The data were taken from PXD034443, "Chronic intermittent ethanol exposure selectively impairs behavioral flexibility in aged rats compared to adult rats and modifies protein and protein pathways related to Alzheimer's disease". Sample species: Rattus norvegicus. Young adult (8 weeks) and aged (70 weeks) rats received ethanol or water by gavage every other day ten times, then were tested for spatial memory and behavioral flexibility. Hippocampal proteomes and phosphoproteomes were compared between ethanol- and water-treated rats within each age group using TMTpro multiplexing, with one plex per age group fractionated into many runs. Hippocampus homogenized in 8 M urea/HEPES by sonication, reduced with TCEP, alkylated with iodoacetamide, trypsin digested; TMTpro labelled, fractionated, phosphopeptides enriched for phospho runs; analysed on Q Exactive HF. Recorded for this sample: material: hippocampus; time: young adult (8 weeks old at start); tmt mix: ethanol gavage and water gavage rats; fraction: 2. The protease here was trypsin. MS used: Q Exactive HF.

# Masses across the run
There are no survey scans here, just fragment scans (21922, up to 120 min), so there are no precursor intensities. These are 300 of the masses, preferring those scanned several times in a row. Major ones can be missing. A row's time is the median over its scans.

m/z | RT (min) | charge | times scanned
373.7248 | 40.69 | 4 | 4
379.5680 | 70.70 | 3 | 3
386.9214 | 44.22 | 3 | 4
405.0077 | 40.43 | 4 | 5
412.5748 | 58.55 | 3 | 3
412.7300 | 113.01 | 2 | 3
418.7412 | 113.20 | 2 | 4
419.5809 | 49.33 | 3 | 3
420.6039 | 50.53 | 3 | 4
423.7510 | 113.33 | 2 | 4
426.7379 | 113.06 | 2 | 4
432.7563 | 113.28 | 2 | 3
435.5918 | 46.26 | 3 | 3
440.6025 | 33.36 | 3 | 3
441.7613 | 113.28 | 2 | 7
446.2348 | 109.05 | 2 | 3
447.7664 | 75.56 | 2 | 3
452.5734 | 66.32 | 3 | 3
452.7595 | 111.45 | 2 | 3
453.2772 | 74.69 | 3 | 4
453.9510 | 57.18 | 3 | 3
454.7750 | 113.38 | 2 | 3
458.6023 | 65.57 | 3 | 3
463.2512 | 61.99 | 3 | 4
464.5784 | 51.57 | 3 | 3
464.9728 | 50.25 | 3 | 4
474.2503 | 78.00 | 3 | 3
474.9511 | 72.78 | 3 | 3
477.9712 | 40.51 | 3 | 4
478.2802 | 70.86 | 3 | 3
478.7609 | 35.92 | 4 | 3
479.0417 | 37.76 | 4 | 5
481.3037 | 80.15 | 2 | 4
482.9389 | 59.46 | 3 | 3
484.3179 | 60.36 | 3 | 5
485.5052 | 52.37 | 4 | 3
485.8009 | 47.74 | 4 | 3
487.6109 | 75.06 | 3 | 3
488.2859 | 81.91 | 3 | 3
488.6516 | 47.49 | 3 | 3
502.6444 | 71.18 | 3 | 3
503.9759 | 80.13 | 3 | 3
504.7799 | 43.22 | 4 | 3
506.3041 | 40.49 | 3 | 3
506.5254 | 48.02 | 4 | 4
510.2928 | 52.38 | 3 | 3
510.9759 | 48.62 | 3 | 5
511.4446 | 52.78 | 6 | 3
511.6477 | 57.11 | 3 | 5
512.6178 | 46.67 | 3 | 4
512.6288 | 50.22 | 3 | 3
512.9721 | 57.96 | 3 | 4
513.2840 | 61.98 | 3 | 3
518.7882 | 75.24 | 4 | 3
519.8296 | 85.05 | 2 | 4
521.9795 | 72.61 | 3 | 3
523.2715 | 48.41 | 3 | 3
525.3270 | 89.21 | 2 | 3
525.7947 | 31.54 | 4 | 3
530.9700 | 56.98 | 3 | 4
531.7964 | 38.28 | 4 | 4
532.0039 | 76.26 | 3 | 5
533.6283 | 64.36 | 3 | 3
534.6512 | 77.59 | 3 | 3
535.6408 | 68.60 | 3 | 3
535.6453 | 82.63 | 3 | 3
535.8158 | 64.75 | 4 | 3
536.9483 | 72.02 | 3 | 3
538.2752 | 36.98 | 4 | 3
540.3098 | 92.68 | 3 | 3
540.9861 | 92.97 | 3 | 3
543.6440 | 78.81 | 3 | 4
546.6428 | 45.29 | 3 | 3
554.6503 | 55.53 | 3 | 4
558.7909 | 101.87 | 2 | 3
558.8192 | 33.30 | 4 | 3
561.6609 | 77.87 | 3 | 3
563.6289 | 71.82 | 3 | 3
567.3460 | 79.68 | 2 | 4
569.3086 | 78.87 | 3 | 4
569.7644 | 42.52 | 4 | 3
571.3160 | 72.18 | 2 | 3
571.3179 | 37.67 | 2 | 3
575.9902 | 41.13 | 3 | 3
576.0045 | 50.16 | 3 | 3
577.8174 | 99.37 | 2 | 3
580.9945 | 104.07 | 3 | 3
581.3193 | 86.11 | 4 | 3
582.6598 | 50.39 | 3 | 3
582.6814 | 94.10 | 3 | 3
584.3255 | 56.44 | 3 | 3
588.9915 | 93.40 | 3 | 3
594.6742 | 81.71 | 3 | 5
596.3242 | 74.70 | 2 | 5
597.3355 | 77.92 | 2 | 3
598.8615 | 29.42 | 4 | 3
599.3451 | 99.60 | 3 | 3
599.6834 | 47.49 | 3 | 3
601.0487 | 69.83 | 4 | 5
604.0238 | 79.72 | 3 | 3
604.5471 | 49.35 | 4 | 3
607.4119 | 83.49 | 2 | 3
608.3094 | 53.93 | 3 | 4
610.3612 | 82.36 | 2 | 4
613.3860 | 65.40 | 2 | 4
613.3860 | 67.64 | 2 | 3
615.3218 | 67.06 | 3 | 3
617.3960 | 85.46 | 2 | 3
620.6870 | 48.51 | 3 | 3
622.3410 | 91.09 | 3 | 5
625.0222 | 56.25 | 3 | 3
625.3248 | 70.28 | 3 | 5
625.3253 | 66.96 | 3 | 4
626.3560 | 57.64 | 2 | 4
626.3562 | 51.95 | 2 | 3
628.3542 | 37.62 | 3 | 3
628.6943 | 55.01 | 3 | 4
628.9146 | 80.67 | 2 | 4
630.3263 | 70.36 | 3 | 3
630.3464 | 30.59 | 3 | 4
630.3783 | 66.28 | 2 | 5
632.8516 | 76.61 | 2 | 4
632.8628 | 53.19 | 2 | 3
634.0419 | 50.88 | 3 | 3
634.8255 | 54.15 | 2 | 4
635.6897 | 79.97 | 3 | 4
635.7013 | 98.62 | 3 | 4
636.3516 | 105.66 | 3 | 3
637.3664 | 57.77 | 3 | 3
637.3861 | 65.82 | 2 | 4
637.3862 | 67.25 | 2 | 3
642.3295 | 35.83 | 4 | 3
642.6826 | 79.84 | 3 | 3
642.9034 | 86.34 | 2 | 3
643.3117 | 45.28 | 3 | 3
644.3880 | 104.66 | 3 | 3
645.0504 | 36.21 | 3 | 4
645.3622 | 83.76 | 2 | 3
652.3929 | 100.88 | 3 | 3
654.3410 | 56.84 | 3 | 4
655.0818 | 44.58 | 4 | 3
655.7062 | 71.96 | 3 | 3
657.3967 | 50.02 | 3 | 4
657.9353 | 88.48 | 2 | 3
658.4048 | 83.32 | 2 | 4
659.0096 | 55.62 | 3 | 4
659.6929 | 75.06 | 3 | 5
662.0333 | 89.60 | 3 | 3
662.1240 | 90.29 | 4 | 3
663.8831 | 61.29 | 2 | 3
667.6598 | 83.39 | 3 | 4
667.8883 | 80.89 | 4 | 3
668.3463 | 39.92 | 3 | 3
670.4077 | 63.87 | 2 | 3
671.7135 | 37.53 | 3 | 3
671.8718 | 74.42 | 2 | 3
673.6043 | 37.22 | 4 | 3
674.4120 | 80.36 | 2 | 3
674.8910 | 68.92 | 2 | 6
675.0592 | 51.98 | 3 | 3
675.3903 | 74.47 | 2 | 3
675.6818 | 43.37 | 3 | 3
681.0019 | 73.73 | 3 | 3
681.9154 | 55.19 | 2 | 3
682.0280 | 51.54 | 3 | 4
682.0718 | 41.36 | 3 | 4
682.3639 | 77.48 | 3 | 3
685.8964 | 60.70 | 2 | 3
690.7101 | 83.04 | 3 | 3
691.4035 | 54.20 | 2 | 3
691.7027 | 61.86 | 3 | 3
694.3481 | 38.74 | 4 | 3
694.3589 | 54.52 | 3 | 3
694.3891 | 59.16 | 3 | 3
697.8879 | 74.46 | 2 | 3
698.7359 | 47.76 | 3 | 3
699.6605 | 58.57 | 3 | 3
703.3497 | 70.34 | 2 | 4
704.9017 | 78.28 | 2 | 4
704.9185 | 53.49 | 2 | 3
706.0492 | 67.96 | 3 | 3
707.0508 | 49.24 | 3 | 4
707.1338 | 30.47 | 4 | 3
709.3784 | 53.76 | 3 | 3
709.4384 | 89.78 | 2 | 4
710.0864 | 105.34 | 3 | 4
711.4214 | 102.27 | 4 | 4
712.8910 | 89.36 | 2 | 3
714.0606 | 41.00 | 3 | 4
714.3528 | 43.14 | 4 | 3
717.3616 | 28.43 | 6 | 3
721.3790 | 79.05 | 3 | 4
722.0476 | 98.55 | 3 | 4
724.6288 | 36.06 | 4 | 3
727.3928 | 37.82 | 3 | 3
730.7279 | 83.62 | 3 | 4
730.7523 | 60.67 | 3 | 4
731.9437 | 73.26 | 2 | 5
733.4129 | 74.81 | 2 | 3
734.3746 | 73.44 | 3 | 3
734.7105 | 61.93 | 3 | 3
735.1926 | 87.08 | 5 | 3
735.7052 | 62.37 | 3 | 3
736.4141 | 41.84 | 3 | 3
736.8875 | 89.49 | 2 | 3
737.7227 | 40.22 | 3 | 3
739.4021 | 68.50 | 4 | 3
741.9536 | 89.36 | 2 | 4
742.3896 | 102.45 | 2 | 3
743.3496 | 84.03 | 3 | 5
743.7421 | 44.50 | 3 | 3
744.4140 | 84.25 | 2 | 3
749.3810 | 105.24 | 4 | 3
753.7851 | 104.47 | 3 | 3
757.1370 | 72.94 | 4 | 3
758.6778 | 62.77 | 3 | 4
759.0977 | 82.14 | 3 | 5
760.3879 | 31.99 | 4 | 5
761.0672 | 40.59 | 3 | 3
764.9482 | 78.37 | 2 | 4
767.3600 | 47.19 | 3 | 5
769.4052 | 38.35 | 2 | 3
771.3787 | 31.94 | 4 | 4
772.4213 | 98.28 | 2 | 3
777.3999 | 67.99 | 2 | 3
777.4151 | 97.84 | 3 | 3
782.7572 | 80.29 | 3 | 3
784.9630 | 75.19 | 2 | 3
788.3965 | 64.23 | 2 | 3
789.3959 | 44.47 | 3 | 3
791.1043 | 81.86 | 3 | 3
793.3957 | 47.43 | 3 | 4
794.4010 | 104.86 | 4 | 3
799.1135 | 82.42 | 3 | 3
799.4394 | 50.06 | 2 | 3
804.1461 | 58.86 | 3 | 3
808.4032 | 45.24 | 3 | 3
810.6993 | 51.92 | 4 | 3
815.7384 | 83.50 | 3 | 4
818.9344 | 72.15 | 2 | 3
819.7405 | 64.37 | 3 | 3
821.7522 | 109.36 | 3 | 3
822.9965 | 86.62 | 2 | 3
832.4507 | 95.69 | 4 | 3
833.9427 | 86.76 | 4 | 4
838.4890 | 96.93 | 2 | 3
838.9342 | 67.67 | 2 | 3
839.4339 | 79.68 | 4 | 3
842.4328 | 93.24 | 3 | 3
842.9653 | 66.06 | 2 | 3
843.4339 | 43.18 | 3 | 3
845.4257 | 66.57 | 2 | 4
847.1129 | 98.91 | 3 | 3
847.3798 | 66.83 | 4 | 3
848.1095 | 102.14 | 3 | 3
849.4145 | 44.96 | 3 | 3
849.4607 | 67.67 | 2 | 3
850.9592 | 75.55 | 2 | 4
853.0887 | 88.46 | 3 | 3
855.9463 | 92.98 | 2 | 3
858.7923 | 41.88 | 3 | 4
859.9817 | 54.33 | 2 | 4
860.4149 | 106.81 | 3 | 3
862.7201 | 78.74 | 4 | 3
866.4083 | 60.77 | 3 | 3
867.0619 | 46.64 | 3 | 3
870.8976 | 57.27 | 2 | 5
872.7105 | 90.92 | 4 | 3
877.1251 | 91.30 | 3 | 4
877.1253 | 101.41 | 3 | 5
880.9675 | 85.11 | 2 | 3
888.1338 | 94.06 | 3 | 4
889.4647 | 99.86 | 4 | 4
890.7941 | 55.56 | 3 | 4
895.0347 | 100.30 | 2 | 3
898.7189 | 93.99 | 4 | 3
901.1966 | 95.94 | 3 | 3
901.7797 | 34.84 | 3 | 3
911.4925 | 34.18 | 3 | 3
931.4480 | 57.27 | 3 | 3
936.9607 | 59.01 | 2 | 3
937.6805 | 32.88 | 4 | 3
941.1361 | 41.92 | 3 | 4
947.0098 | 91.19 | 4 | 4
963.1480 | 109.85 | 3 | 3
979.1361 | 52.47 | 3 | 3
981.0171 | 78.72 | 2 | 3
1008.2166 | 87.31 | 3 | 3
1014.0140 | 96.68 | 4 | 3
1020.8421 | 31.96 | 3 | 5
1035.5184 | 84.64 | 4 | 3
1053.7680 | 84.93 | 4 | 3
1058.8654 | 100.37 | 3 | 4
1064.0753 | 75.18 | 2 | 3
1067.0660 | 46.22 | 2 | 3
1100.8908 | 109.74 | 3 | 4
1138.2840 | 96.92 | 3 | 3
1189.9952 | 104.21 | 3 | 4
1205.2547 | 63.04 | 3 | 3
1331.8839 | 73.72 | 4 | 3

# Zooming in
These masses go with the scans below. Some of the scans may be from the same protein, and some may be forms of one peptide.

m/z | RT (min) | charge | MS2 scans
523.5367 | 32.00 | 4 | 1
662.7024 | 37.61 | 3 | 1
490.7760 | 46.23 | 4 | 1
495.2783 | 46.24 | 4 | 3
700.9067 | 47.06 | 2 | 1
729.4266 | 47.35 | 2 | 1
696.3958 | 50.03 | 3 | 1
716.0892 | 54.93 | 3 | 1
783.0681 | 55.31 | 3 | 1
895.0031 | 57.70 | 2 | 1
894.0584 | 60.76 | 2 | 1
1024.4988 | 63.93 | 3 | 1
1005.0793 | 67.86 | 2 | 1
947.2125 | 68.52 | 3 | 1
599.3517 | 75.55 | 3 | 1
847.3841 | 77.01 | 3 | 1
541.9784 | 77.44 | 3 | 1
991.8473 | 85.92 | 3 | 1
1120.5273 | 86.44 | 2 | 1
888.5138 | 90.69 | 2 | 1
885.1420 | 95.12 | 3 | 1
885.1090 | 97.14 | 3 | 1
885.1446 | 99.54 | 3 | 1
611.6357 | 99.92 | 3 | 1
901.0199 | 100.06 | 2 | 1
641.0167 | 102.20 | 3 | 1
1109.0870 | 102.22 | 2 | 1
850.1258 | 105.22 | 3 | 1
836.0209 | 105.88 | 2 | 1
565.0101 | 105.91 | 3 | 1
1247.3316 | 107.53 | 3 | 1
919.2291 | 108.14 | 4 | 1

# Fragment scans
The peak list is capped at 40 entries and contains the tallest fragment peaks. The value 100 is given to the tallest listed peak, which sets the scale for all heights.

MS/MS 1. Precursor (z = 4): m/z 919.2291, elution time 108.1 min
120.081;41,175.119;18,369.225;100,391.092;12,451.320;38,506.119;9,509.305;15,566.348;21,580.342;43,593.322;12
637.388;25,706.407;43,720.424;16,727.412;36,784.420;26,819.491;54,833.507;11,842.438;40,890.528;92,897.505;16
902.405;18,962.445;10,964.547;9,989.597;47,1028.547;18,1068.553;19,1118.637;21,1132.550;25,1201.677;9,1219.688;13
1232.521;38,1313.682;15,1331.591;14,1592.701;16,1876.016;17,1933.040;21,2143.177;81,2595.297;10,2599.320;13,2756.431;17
Ion assignments:
y1: 451.320
y2: 566.348
y3: 637.388
y4: 784.420
y5: 897.505
y6: 1028.547
y9: 1313.682
b3: 593.322
b4: 706.407
b5: 819.491
b6: 890.528
b7: 989.597
b8: 1118.637
b9: 1219.688
y4-CH4SO: 720.424
y5-CH4SO: 833.507
y6-CH4SO: 964.547
b9-H2O: 1201.677
Leading candidate: (tmtpro)-SSNLLAVETASLEEQLQGWGEVMLM(ox)ADK(tmtpro)
Assignment confidence: near certain, 99%

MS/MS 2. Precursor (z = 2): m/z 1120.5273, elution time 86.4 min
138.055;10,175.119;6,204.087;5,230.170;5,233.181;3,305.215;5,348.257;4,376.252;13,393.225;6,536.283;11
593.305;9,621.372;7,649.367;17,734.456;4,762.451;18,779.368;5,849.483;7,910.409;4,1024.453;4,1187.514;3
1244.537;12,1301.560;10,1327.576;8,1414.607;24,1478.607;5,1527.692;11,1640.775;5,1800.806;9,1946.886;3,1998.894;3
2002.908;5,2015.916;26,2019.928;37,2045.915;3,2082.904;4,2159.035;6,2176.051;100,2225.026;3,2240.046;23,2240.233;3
Ion assignments:
y1: 175.119
y3: 393.225
y5: 593.305
y7: 779.368
y8: 910.409
y9: 1024.453
y10: 1187.514
y11: 1244.537
y13: 1478.607
b1: 376.252
b2: 536.283
b3: 649.367
b4: 762.451
b5: 849.483
y12-CH4SO: 1327.576
y13-CH4SO: 1414.607
y14-CH4SO: 1527.692
y15-CH4SO: 1640.775
y16-CH4SO: 1800.806
a1: 348.257
a3: 621.372
a4: 734.456
prec: 2240.046
intact tag: 305.215
Leading candidate: (tmtpro)-AC(cam)LISM(ox)GYNMGEAEFAR
Assignment confidence: near certain, 99%

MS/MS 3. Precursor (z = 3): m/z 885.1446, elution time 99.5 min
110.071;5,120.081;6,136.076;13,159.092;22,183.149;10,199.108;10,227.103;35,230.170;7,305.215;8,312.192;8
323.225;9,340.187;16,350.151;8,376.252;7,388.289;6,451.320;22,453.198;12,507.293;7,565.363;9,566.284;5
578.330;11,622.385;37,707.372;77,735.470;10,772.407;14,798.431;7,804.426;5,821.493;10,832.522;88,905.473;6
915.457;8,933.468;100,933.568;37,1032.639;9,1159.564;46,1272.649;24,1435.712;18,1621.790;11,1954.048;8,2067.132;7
Ion assignments:
y1: 451.320
y2: 565.363
y3: 622.385
y4: 735.470
y5: 832.522
y6: 933.568
y7: 1032.639
b1: 376.252
b2: 507.293
b3: 578.330
b4: 707.372
b5: 804.426
b6: 933.468
b8: 1159.564
b9: 1272.649
b10: 1435.712
b11: 1621.790
b6-H2O: 915.457
a6: 905.473
int. TP: 199.108
int. EP: 227.103
int. TPI: 312.192
int. PEI: 340.187
int. YW: 350.151
int. EPEP: 453.198
int. PEPEI: 566.284
immonium Y: 136.076
immonium W: 159.092
intact tag: 305.215
Leading candidate: (tmtpro)-AMAEPEPEIYWVTPIGNK(tmtpro)
Assignment confidence: near certain, 99%

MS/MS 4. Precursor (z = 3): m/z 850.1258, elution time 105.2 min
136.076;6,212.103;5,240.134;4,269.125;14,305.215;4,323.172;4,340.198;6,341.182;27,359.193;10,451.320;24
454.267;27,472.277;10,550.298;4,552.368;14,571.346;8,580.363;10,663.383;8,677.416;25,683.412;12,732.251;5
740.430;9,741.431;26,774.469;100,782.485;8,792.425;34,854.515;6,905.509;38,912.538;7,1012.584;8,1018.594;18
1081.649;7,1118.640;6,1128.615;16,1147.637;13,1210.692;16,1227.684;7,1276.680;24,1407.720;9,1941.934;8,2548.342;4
Ion assignments:
y1: 451.320
y2: 580.363
y3: 677.416
y4: 774.469
b2: 550.298
b3: 663.383
b4: 792.425
b5: 905.509
b6: 1018.594
b7: 1147.637
b8: 1276.680
b9: 1407.720
int. PN: 212.103
int. PNG: 269.125
intact tag: 305.215
Leading candidate: (tmtpro)-NMLELLEEMPNGVPPEK(tmtpro)
Assignment confidence: near certain, 99%

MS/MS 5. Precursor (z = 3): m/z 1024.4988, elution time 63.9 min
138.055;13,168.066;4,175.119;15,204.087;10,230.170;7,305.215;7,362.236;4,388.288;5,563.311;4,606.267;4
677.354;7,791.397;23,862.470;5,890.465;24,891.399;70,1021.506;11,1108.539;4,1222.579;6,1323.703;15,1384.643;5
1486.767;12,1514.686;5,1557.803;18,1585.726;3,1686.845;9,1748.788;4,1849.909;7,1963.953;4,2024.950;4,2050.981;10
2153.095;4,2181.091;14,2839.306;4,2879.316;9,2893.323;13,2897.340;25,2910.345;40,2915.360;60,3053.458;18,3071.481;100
Ion assignments:
y1: 175.119
y6: 606.267
y9: 891.399
y10: 1323.703
y11: 1486.767
y12: 1557.803
y13: 1686.845
y14: 1849.909
y15: 1963.953
y16: 2050.981
b1: 362.236
b3: 563.311
b4: 677.354
b5: 791.397
b6: 890.465
b7: 1021.506
b8: 1108.539
b9: 1222.579
b11: 1514.686
b12: 1585.726
b13: 1748.788
b14: 2181.091
a6: 862.470
a14: 2153.095
prec: 3071.481
intact tag: 305.215
Leading candidate: (tmtpro)-GSNNNVMSNYEAYK(tmtpro)PSTGAMGDR
Assignment confidence: near certain, 99%

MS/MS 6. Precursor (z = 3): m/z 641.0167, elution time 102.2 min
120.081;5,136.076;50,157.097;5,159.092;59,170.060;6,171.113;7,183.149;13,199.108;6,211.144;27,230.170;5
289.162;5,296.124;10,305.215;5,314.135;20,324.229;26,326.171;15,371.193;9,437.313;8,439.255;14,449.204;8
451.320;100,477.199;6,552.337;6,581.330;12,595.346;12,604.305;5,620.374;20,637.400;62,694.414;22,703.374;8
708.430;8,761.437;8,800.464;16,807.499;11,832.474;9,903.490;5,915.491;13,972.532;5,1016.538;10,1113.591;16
Ion assignments:
y2: 289.162
y5: 604.305
y6: 703.374
y8: 903.490
b4: 761.437
b5: 832.474
immonium W: 159.092
intact tag: 305.215
Leading candidate: (tmtpro)-VLEDAWTVVSLDNR
Assignment confidence: very likely, 90%

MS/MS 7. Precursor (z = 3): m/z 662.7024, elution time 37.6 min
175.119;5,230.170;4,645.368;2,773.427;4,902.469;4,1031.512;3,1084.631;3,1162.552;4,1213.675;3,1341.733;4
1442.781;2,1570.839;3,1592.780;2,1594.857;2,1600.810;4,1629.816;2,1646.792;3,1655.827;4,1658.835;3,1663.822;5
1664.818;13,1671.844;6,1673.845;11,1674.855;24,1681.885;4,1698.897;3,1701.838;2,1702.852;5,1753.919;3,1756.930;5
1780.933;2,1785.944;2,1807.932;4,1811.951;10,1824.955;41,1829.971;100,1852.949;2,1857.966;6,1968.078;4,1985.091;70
Ion assignments:
y1: 175.119
y5: 645.368
y6: 773.427
y7: 902.469
y8: 1031.512
y9: 1162.552
y10: 1594.857
b4: 1084.631
b5: 1213.675
b6: 1341.733
b7: 1442.781
b8: 1570.839
b9: 1698.897
b9-NH3: 1681.885
Leading candidate: (tmtpro)-SK(tmtpro)MEEQTQQIR
Assignment confidence: very likely, 90%

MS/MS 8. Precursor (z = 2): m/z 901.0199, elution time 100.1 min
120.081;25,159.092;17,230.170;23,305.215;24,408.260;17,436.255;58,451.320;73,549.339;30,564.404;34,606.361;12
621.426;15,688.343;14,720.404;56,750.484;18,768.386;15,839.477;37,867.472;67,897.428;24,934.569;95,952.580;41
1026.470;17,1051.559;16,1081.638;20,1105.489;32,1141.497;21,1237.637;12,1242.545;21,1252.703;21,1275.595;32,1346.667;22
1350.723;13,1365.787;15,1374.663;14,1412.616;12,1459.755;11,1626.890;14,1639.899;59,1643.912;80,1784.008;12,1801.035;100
Ion assignments:
y1: 451.320
y2: 564.404
y3: 750.484
y5: 934.569
y6: 1081.638
y8: 1252.703
y9: 1365.787
b1: 436.255
b2: 549.339
b3: 606.361
b4: 720.404
b5: 867.472
b7: 1051.559
b8: 1237.637
b9: 1350.723
a1: 408.260
a5: 839.477
prec: 1801.035
immonium F: 120.081
immonium W: 159.092
intact tag: 305.215
Leading candidate: (tmtpro)-MIGNFPSWLK(tmtpro)
Assignment confidence: near certain, 99%
Likely also present: (tmtpro)-FDSNEEDTTSVFAPSFGLK(tmtpro), charge 3, m/z 900.46; its peaks: y3 621.426, b4 768.386, b5 897.428, y6 952.580, b6 1026.470, b7 1141.497, b8 1242.545

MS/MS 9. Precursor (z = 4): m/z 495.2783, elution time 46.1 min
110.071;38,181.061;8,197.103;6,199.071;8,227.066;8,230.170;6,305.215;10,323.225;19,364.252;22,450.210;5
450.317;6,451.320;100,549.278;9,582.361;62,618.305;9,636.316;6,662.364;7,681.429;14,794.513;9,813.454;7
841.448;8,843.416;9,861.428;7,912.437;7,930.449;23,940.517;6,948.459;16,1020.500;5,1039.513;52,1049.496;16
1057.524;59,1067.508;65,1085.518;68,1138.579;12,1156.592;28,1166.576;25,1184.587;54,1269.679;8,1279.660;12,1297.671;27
Ion assignments:
y1: 451.320
y2: 582.361
y3: 681.429
y4: 794.513
b2: 549.278
b3: 636.316
b5: 861.428
b6: 948.459
b7: 1085.518
b8: 1184.587
b9: 1297.671
b3-H2O: 618.305
b5-H2O: 843.416
b6-H2O: 930.449
b7-H2O: 1067.508
b8-H2O: 1166.576
b9-H2O: 1279.660
a7: 1057.524
a8: 1156.592
a9: 1269.679
int. PQSH: 450.210
int. PQSHVL: 662.364
immonium H: 110.071
intact tag: 305.215
Leading candidate: (tmtpro)-EDSPQSHVLVMK(tmtpro)
Assignment confidence: near certain, 99%

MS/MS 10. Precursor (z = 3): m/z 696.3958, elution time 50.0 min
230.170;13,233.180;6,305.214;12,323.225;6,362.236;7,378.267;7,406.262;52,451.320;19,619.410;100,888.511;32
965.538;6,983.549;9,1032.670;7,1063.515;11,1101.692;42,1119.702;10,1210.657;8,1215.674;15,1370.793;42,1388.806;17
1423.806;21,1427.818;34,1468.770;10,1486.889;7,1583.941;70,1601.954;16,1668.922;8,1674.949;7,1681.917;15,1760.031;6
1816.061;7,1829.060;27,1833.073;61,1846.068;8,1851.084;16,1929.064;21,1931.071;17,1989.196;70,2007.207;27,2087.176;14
Ion assignments:
y1: 451.320
y3: 619.410
y6: 888.511
y10: 1681.917
b1: 406.262
b4: 1032.670
b8: 1468.770
y9-H3PO4: 1486.889
y10-H3PO4: 1583.941
b5-H3PO4: 1101.692
b8-H3PO4: 1370.793
a1: 378.267
prec: 2087.176
intact tag: 305.214
Leading candidate: (tmtpro)-TPPK(tmtpro)S(ph)PGDPAK(tmtpro)
Assignment confidence: near certain, 99%

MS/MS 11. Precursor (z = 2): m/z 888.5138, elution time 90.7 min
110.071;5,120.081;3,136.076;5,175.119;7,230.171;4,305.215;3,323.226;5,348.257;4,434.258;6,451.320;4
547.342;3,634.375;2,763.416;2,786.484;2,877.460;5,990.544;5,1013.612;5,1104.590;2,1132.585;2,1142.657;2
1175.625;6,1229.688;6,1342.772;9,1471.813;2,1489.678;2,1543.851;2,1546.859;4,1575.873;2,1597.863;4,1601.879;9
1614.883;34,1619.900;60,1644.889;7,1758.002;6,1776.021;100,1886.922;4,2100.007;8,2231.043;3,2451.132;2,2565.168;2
Ion assignments:
y1: 175.119
y7: 786.484
y9: 1013.612
y10: 1142.657
y11: 1229.688
y12: 1342.772
b1: 434.258
b2: 547.342
b3: 634.375
b4: 763.416
b5: 877.460
b6: 990.544
b7: 1104.590
b8: 1175.625
prec: 1776.021
intact tag: 305.215
Leading candidate: (tmtpro)-ELSENINAVTLLR
Assignment confidence: near certain, 99%

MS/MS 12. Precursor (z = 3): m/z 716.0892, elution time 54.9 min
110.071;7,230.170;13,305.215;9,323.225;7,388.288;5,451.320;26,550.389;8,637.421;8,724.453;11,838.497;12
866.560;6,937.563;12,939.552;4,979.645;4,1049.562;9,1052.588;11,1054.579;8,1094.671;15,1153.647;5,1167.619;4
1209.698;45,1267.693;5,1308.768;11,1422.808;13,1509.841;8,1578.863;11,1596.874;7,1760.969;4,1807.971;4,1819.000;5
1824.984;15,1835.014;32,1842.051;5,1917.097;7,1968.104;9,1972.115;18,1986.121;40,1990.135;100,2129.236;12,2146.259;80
Ion assignments:
y1: 451.320
y2: 550.389
y3: 637.421
y4: 724.453
y5: 838.497
y6: 937.563
y7: 1052.588
y8: 1167.619
b2: 866.560
b3: 979.645
b4: 1094.671
b5: 1209.698
b6: 1308.768
b7: 1422.808
b8: 1509.841
b9: 1596.874
b9-H2O: 1578.863
prec: 2146.259
intact tag: 305.215
Leading candidate: (tmtpro)-K(tmtpro)ELDDVNSSVK(tmtpro)
Assignment confidence: near certain, 99%

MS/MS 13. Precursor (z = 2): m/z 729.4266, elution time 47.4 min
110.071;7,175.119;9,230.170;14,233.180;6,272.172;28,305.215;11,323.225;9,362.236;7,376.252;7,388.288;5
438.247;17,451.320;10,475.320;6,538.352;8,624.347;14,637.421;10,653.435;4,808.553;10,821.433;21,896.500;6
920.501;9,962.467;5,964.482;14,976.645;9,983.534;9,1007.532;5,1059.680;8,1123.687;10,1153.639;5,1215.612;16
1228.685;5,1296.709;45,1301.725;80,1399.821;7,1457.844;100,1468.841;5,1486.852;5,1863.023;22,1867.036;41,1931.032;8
Ion assignments:
y1: 451.320
y2: 538.352
y3: 637.421
y6: 896.500
y7: 983.534
b1: 362.236
b2: 475.320
b6: 821.433
b7: 920.501
b8: 1007.532
prec: 1457.844
intact tag: 305.215
Leading candidate: (tmtpro)-GISGSDVSK(tmtpro)
Assignment confidence: very likely, 90%

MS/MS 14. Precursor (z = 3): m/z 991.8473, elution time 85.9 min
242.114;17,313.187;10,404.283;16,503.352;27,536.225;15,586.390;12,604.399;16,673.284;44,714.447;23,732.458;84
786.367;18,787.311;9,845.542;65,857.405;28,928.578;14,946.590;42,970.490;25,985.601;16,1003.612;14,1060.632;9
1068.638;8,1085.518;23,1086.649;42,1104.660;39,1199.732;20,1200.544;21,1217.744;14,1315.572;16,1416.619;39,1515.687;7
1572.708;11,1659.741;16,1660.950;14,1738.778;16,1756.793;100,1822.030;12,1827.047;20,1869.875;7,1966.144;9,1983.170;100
Ion assignments:
y4: 536.225
y5: 673.284
y6: 786.367
y7: 857.405
y8: 970.490
y9: 1085.518
y10: 1200.544
y11: 1315.572
y12: 1416.619
y13: 1515.687
y14: 1572.708
y15: 1659.741
y16: 1756.793
y17: 1869.875
b1: 404.283
b2: 503.352
b3: 604.399
b4: 732.458
b5: 845.542
b6: 946.590
b7: 1003.612
b8: 1104.660
b9: 1217.744
y16-H2O: 1738.778
b3-H2O: 586.390
b4-H2O: 714.447
b6-H2O: 928.578
b7-H2O: 985.601
b8-H2O: 1086.649
b9-H2O: 1199.732
int. PSG: 242.114
Leading candidate: (tmtpro)-VVTQLTGTLPSGVTDDDIAIHC(cam)NSR
Assignment confidence: near certain, 99%

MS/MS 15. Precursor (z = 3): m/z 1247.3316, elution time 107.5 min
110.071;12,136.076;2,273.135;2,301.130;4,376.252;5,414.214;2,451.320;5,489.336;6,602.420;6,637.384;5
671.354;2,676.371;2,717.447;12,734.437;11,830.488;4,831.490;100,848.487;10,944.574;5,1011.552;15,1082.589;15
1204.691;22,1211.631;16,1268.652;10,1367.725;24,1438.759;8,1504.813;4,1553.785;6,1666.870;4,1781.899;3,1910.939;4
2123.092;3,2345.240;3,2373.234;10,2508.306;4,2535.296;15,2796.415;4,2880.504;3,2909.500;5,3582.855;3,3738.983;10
Ion assignments:
y1: 451.320
y3: 637.384
y4: 734.437
y5: 831.490
y6: 944.574
y8: 1204.691
y10: 1504.813
b1: 376.252
b2: 489.336
b3: 602.420
b4: 717.447
b5: 848.487
b6: 1011.552
b7: 1082.589
b8: 1211.631
b9: 1268.652
b10: 1367.725
b11: 1438.759
b12: 1553.785
b13: 1666.870
b14: 1781.899
b15: 1910.939
b17: 2123.092
b19: 2373.234
b22: 2796.415
b23: 2909.500
a19: 2345.240
int. HY-CO: 273.135
int. HY: 301.130
int. LHY: 414.214
immonium H: 110.071
immonium Y: 136.076
Leading candidate: (tmtpro)-ALIDMYAEGVADLDEIVLHYPYIPPGEK(tmtpro)
Assignment confidence: near certain, 99%

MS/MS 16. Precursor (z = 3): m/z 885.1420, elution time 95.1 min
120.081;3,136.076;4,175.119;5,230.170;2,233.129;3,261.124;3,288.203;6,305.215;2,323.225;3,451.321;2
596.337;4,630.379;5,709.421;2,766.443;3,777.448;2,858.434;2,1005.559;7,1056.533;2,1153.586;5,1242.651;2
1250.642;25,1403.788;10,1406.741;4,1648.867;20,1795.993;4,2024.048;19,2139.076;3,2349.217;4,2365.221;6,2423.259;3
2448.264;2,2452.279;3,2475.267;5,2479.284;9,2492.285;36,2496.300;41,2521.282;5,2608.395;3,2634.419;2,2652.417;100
Ion assignments:
y1: 175.119
y2: 288.203
y7: 858.434
y9: 1056.533
y10: 1153.586
y11: 1250.642
y12: 1406.741
y14: 1648.867
y17: 2024.048
y18: 2139.076
b3: 630.379
b4: 777.448
b6: 1005.559
b9: 1403.788
b13: 1795.993
immonium F: 120.081
intact tag: 305.215
Leading candidate: (tmtpro)-PLDFLDLERPPPTPQSEEIR
Assignment confidence: near certain, 99%

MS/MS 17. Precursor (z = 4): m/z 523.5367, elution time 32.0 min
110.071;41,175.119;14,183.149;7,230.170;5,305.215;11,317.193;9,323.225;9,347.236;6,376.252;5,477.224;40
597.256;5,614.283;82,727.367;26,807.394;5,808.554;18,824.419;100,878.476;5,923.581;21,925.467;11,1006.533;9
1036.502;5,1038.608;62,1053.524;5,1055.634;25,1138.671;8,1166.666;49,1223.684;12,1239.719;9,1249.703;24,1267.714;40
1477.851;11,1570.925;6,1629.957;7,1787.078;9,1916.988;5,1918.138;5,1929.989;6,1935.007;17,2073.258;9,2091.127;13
Ion assignments:
y1: 175.119
y3: 317.193
y4: 477.224
y5: 614.283
y6: 727.367
y7: 824.419
y8: 925.467
y9: 1053.524
b1: 376.252
b2: 808.554
b3: 923.581
b4: 1038.608
b5: 1166.666
b6: 1267.714
b8: 1477.851
y5-NH3: 597.256
y7-NH3: 807.394
y9-NH3: 1036.502
b6-H2O: 1249.703
a5: 1138.671
a6: 1239.719
prec: 2091.127
immonium H: 110.071
intact tag: 305.215
Leading candidate: (tmtpro)-AK(tmtpro)DDQTPLHC(cam)AAR
Assignment confidence: near certain, 99%

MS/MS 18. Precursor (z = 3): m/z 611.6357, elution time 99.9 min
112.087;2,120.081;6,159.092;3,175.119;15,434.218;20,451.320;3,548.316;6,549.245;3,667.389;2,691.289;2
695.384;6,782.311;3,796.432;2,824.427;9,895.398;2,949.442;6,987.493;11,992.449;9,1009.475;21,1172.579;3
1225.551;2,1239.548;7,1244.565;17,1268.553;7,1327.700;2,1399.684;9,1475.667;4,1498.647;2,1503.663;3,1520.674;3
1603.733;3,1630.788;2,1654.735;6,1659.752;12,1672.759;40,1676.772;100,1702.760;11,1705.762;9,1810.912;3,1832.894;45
Ion assignments:
y1: 175.119
y3: 434.218
y4: 549.245
y8: 987.493
b2: 548.316
b3: 695.384
b9: 1399.684
y10-NH3: 1268.553
a3: 667.389
prec: 1832.894
immonium R-NH3: 112.087
immonium F: 120.081
immonium W: 159.092
Leading candidate: (tmtpro)-GWFEPLVEDMQR with a sodium ion in place of a proton (+21.982 Da); the site is not settled
Assignment confidence: very likely, 90%

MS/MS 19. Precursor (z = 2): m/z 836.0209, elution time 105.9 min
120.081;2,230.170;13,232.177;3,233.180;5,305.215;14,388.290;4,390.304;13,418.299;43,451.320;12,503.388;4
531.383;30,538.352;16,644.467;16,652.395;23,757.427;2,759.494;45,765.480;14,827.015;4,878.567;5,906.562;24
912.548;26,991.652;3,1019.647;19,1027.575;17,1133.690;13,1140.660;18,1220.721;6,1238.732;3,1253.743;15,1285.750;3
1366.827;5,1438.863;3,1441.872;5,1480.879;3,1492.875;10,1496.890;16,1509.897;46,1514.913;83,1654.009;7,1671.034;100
Ion assignments:
y1: 451.320
y2: 538.352
y3: 652.395
y4: 765.480
y5: 912.548
y6: 1027.575
y7: 1140.660
y8: 1253.743
b1: 418.299
b2: 531.383
b3: 644.467
b4: 759.494
b5: 906.562
b6: 1019.647
b7: 1133.690
b8: 1220.721
a1: 390.304
a2: 503.388
a5: 878.567
a6: 991.652
prec-H2O(2+): 827.015
prec: 1671.034
immonium F: 120.081
intact tag: 305.215
Leading candidate: (tmtpro)-LILDFLNSK(tmtpro)
Assignment confidence: near certain, 99%

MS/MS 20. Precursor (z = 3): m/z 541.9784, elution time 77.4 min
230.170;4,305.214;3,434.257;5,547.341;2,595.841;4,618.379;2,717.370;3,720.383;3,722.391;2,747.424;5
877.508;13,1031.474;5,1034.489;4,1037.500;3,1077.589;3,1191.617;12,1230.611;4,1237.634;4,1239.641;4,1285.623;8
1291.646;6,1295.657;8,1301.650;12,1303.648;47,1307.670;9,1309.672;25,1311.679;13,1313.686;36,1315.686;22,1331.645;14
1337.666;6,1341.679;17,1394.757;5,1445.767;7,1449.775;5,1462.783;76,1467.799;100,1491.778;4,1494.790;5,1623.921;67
Ion assignments:
y5: 1077.589
y6(2+): 595.841
b1: 434.257
b2: 547.341
b3: 618.379
prec: 1623.921
intact tag: 305.214
Leading candidate: (tmtpro)-EIARY(ph)K(tmtpro)R
Assignment confidence: toss-up, 45%

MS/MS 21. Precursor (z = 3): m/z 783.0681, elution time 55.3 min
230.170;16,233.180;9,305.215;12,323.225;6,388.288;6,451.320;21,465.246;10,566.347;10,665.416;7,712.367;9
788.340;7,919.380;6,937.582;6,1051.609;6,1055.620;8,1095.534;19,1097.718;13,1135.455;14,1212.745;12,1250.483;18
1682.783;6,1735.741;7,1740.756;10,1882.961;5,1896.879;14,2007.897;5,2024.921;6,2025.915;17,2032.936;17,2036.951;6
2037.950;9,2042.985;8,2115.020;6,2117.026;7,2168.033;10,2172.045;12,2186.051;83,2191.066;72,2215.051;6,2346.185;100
Ion assignments:
y1: 451.320
y2: 566.347
y3: 665.416
y4: 1097.718
y5: 1212.745
y10: 1882.961
b1: 465.246
b3: 788.340
b4: 919.380
b6: 1135.455
b7: 1250.483
b8: 1682.783
b10: 1896.879
intact tag: 305.215
Leading candidate: (tmtpro)-C(cam)YC(cam)MTDDK(tmtpro)VDK(tmtpro)
Assignment confidence: near certain, 98%

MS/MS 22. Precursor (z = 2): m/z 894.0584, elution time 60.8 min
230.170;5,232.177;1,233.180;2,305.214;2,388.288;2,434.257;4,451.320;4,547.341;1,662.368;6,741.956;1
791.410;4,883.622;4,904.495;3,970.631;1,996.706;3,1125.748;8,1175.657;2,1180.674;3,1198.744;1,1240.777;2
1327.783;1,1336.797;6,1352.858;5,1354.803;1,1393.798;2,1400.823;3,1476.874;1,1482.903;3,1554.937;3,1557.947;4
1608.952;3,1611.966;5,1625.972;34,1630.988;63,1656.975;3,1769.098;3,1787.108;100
Ion assignments:
y1: 451.320
y2: 883.622
y3: 996.706
y4: 1125.748
y5: 1240.777
b1: 434.257
b2: 547.341
b3: 662.368
b4: 791.410
b5: 904.495
b6: 1336.797
prec: 1787.108
intact tag: 305.214
Leading candidate: (tmtpro)-ELDELK(tmtpro)K(tmtpro)
Assignment confidence: very likely, 95%

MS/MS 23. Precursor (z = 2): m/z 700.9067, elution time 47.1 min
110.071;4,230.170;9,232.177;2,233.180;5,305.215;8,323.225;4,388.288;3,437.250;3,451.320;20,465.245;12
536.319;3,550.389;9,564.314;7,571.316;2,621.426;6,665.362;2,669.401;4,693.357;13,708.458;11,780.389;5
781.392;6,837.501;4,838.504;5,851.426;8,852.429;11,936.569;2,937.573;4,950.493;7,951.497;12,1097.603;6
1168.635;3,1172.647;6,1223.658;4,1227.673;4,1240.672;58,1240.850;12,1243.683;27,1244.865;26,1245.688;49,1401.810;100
Ion assignments:
y1: 451.320
y2: 550.389
y3: 621.426
y4: 708.458
y5: 837.501
y6: 936.569
b1: 465.245
b2: 564.314
b3: 693.357
b4: 780.389
b5: 851.426
b6: 950.493
a1: 437.250
a2: 536.319
a3: 665.362
intact tag: 305.215
Leading candidate: (tmtpro)-C(cam)VESAVK(tmtpro)
Assignment confidence: near certain, 99%

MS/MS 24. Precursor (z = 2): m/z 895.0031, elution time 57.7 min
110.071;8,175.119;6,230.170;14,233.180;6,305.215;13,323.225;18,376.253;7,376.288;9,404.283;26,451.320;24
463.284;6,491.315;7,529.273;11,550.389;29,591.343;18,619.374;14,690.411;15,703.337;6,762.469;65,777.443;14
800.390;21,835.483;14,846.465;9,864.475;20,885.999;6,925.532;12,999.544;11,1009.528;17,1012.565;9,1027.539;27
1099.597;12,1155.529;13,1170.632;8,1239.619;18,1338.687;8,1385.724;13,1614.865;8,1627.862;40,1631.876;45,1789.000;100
Ion assignments:
y1: 451.320
y2: 550.389
y4: 762.469
y5: 925.532
y6: 1012.565
y7: 1099.597
y8: 1170.632
y10: 1385.724
b1: 404.283
b2: 491.315
b3: 619.374
b4: 690.411
b5: 777.443
b6: 864.475
b7: 1027.539
b9: 1239.619
b10: 1338.687
b6-H2O: 846.465
b7-H2O: 1009.528
a1: 376.288
a7: 999.544
prec-H2O(2+): 885.999
prec: 1789.000
intact tag: 305.215
Leading candidate: (tmtpro)-VSQASSYPDVK(tmtpro)
Assignment confidence: near certain, 99%

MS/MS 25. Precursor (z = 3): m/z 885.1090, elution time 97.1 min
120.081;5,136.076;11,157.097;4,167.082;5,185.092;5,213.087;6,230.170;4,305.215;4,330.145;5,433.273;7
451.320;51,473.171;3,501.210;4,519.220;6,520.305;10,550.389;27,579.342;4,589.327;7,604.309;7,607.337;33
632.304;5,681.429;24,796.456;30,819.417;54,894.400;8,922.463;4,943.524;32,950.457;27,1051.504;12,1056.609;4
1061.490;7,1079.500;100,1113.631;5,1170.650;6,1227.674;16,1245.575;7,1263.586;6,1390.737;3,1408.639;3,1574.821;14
Ion assignments:
y1: 451.320
y2: 550.389
y3: 681.429
y4: 796.456
y5: 943.524
y6: 1056.609
y7: 1113.631
y8: 1170.650
y9: 1227.674
y10: 1390.737
y12: 1574.821
b2: 433.273
b3: 520.305
b4: 607.337
b6: 819.417
b7: 950.457
b8: 1079.500
b10: 1263.586
b4-H2O: 589.327
b8-H2O: 1061.490
b10-H2O: 1245.575
b11-H2O: 1408.639
a4: 579.342
a7: 922.463
a8: 1051.504
int. SP-CO: 157.097
int. SP-H2O: 167.082
int. SP: 185.092
int. PD: 213.087
int. PDME: 473.171
int. PSYGGG: 519.220
immonium F: 120.081
immonium Y: 136.076
intact tag: 305.215
Leading candidate: (tmtpro)-GASSPDMEPSYGGGLFDMVK(tmtpro)
Assignment confidence: near certain, 99%

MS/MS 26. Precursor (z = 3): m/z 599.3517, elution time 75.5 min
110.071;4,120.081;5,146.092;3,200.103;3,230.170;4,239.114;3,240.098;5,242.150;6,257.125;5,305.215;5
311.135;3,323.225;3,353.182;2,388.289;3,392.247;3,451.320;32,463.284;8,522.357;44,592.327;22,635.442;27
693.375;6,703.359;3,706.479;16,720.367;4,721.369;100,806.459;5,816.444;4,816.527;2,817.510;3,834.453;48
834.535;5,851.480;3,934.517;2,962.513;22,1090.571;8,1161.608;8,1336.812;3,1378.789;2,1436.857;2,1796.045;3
Ion assignments:
y1: 451.320
y2: 522.357
y3: 635.442
y4: 706.479
y5: 834.535
b1: 392.247
b2: 463.284
b3: 592.327
b4: 721.369
b5: 834.453
b6: 962.513
b7: 1090.571
b8: 1161.608
y5-NH3: 817.510
b4-H2O: 703.359
b5-H2O: 816.444
a4: 693.375
a5: 806.459
a6: 934.517
prec: 1796.045
int. QA: 200.103
int. LQ: 242.150
int. QQ: 257.125
intact tag: 305.215
Leading candidate: (tmtpro)-SAEELQQALAK(tmtpro)
Assignment confidence: near certain, 99%

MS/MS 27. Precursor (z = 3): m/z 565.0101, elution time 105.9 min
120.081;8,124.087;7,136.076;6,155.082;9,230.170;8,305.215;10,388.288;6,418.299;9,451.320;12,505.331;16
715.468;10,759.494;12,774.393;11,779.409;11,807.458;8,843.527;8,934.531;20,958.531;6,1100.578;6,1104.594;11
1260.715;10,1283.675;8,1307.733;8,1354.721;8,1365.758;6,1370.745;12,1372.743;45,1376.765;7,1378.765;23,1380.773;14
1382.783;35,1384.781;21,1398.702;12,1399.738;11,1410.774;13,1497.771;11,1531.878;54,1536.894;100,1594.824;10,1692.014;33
Ion assignments: no assignments
Leading candidate: none found

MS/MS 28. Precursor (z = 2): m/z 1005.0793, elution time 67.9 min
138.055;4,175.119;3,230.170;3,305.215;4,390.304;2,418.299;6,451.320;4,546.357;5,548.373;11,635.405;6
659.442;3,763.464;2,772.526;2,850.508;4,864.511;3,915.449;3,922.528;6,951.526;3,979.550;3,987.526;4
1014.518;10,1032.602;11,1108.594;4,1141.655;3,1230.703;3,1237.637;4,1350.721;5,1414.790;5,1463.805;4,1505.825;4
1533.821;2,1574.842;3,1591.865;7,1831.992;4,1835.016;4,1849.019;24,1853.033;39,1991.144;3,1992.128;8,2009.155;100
Ion assignments:
y1: 175.119
y4: 850.508
y5: 979.550
y6: 1108.594
y7: 1237.637
y8: 1350.721
y9: 1463.805
y10: 1591.865
b1: 418.299
b2: 546.357
b3: 659.442
b4: 772.526
y10-NH3: 1574.842
a1: 390.304
prec: 2009.155
intact tag: 305.215
Leading candidate: (tmtpro)-LQLLEEENK(tmtpro)ER
Assignment confidence: near certain, 99%

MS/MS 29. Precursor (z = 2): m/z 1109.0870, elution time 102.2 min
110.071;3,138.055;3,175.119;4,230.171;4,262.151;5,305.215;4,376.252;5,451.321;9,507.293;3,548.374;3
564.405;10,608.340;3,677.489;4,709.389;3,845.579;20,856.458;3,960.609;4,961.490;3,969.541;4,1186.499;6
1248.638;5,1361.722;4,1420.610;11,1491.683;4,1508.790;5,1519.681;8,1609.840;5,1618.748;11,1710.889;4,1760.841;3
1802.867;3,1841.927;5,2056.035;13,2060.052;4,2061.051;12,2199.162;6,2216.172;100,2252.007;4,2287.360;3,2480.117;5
Ion assignments:
y1: 175.119
y2: 262.151
y9: 961.490
y12: 1248.638
y13: 1361.722
y14: 1508.790
y15: 1609.840
y16: 1710.889
y17: 1841.927
b1: 376.252
b2: 507.293
b3: 608.340
b4: 709.389
b5: 856.458
b6: 969.541
intact tag: 305.215
Leading candidate: (tmtpro)-AMTTFLSSLGAQC(cam)VIASR
Assignment confidence: near certain, 99%

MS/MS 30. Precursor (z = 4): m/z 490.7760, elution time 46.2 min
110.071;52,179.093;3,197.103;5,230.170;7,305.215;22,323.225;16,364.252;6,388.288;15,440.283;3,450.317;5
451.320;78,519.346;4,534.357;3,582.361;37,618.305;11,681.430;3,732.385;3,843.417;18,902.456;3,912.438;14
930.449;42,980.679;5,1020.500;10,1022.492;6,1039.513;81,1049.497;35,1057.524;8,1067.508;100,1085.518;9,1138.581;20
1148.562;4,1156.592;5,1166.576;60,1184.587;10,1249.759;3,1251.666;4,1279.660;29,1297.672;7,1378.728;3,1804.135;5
Ion assignments: no assignments
Leading candidate: no confident match

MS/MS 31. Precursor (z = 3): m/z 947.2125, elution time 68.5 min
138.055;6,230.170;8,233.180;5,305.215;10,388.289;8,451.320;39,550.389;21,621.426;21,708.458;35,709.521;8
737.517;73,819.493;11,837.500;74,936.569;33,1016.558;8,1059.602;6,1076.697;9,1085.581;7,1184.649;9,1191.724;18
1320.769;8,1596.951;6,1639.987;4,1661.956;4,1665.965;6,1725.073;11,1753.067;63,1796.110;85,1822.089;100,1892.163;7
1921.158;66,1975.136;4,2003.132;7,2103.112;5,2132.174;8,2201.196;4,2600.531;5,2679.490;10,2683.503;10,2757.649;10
Against scan 23, the neutral mass is about 1438.82 Da heavier. Recurring here: scan 23's y1, y2, y3, y4, y5 and y6. Moved by the same mass: that scan's b2 to 2003.132 (b9 here), b3 to 2132.174 (b10 here).
Ion assignments:
y1: 451.320
y2: 550.389
y3: 621.426
y4: 708.458
y5: 837.500
y6: 936.569
y13: 2103.112
b1: 737.517
b4: 1076.697
b5: 1191.724
b6: 1320.769
b7: 1753.067
b9: 2003.132
b10: 2132.174
y5-H2O: 819.493
b11-H2O: 2201.196
a1: 709.521
a7: 1725.073
a9: 1975.136
int. PLEDEK(tmtpro): 1016.558
intact tag: 305.215
Leading candidate: (tmtpro)-K(tmtpro)PLEDEK(tmtpro)C(triox)VESAVK(tmtpro)
Assignment confidence: very likely, 90%

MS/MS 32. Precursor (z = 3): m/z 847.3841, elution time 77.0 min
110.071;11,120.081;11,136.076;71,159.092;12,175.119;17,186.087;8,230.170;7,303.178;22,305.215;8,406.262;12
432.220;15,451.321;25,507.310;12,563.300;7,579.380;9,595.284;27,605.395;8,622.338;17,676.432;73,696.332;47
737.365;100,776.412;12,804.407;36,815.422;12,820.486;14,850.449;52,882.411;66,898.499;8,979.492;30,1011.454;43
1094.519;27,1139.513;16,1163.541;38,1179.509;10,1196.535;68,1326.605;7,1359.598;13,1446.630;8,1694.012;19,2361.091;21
Ion assignments:
y1: 175.119
y2: 303.178
y3: 432.220
y4: 595.284
y5: 696.332
y6: 882.411
y7: 1011.454
y8: 1139.513
y9: 1196.535
y10: 1359.598
y11: 1446.630
b1: 406.262
b2: 507.310
b3: 622.338
b4: 737.365
b5: 850.449
b6: 979.492
b7: 1094.519
y9-NH3: 1179.509
b8-H2O: 1163.541
b9-H2O: 1326.605
int. GQ: 186.087
immonium Y: 136.076
immonium W: 159.092
intact tag: 305.215
Leading candidate: (tmtpro)-TTN(deam)DLEDSYGQEWTYEQR
Assignment confidence: near certain, 99%

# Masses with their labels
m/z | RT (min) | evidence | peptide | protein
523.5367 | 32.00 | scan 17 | (tmtpro)-AK(tmtpro)DDQTPLHC(cam)AAR | Ank1
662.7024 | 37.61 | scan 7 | (tmtpro)-SK(tmtpro)MEEQTQQIR | Apoe
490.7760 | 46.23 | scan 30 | unknown | -
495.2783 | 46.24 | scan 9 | (tmtpro)-EDSPQSHVLVMK(tmtpro) | Atp1a2
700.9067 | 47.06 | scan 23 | (tmtpro)-C(cam)VESAVK(tmtpro) | Gsta3
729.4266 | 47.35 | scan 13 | (tmtpro)-GISGSDVSK(tmtpro) | Atp1a2
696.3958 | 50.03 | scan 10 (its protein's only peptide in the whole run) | (tmtpro)-TPPK(tmtpro)S(ph)PGDPAK(tmtpro) | Tppp (rests on one peptide)
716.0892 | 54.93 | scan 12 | (tmtpro)-K(tmtpro)ELDDVNSSVK(tmtpro) | Golga4
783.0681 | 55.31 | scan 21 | (tmtpro)-C(cam)YC(cam)MTDDK(tmtpro)VDK(tmtpro) | Ank1
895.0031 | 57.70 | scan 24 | (tmtpro)-VSQASSYPDVK(tmtpro) | Tanc2
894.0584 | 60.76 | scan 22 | (tmtpro)-ELDELK(tmtpro)K(tmtpro) | Atp1a2
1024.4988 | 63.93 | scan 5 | (tmtpro)-GSNNNVMSNYEAYK(tmtpro)PSTGAMGDR | Ddx42
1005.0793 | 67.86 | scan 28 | (tmtpro)-LQLLEEENK(tmtpro)ER | Mff
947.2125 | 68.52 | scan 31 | (tmtpro)-K(tmtpro)PLEDEK(tmtpro)C(triox)VESAVK(tmtpro) | Gsta3
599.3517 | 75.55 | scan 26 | (tmtpro)-SAEELQQALAK(tmtpro) | Golga4
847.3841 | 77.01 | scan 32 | (tmtpro)-TTN(deam)DLEDSYGQEWTYEQR | Atp1a2
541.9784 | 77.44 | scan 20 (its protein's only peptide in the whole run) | (tmtpro)-EIARY(ph)K(tmtpro)R (only a guess) | Slbp, if the peptide is right (rests on one peptide)
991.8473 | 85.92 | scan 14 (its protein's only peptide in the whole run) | (tmtpro)-VVTQLTGTLPSGVTDDDIAIHC(cam)NSR | Bcas3 (rests on one peptide)
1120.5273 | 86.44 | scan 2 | (tmtpro)-AC(cam)LISM(ox)GYNMGEAEFAR | Actn1
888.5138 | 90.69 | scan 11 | (tmtpro)-ELSENINAVTLLR | Golga4
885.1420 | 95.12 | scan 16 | (tmtpro)-PLDFLDLERPPPTPQSEEIR | Mff
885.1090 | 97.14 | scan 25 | (tmtpro)-GASSPDMEPSYGGGLFDMVK(tmtpro) | Dnajc6
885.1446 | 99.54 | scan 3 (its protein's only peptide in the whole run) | (tmtpro)-AMAEPEPEIYWVTPIGNK(tmtpro) | Lrrn1 (rests on one peptide)
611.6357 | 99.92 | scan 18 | (tmtpro)-GWFEPLVEDMQR plus a sodium ion in place of a proton (+21.982 Da), site not determined | Apoe
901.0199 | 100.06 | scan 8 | (tmtpro)-MIGNFPSWLK(tmtpro) | Tanc2
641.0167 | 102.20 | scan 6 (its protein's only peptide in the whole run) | (tmtpro)-VLEDAWTVVSLDNR | Methionine aminopeptidase-like 1 (Predicted), isoform CRA_a (A6HM51) (rests on one peptide)
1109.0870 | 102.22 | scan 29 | (tmtpro)-AMTTFLSSLGAQC(cam)VIASR | Decr1
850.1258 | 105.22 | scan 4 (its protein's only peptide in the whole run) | (tmtpro)-NMLELLEEMPNGVPPEK(tmtpro) | Cdkl5 (rests on one peptide)
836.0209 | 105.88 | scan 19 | (tmtpro)-LILDFLNSK(tmtpro) | Wdr47
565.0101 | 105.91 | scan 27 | unknown | -
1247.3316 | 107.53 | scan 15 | (tmtpro)-ALIDMYAEGVADLDEIVLHYPYIPPGEK(tmtpro) | Gsta3
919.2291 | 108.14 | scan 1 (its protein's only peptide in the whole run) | (tmtpro)-SSNLLAVETASLEEQLQGWGEVMLM(ox)ADK(tmtpro) | Arl6ip1 (rests on one peptide)

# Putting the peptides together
- Scans 7 and 18: 2 peptides of Apolipoprotein E (Apoe, P02650). These scans cover residues 251-261 and 273-284 of its 312 residues.
- Scans 8 and 24: 2 peptides of Protein TANC2 (Tanc2, F1LTE0). These scans cover residues 565-574 and 1940-1950 of its 1992 residues.
- Scans 9, 13, 22 and 32: 4 peptides of Sodium/potassium-transporting ATPase subunit alpha-2 (Atp1a2, P06686). These scans cover residues 29-35, 494-505, 732-740 and 891-908 of its 1020 residues.
- Scans 11, 12 and 26: 3 peptides of Golgin subfamily A member 4 (Golga4, Q5U4E6). These scans cover residues 835-845, 1388-1400 and 1640-1650 of its 2259 residues.
- Scans 15, 23 and 31: 3 peptides of Glutathione S-transferase alpha-3 (Gsta3, P04904). These scans cover residues 90-117 and 205-218 of its 221 residues.
- Scans 16 and 28: 2 peptides of Mitochondrial fission factor (Mff, A0A0G2K8F3). These scans cover residues 126-145 and 293-303 of its 328 residues.
- Scans 17 and 21: 2 peptides of Ankyrin 1 (Ank1, A0A8I5ZJ94). These scans cover residues 500-512 and 1299-1309 of its 1908 residues.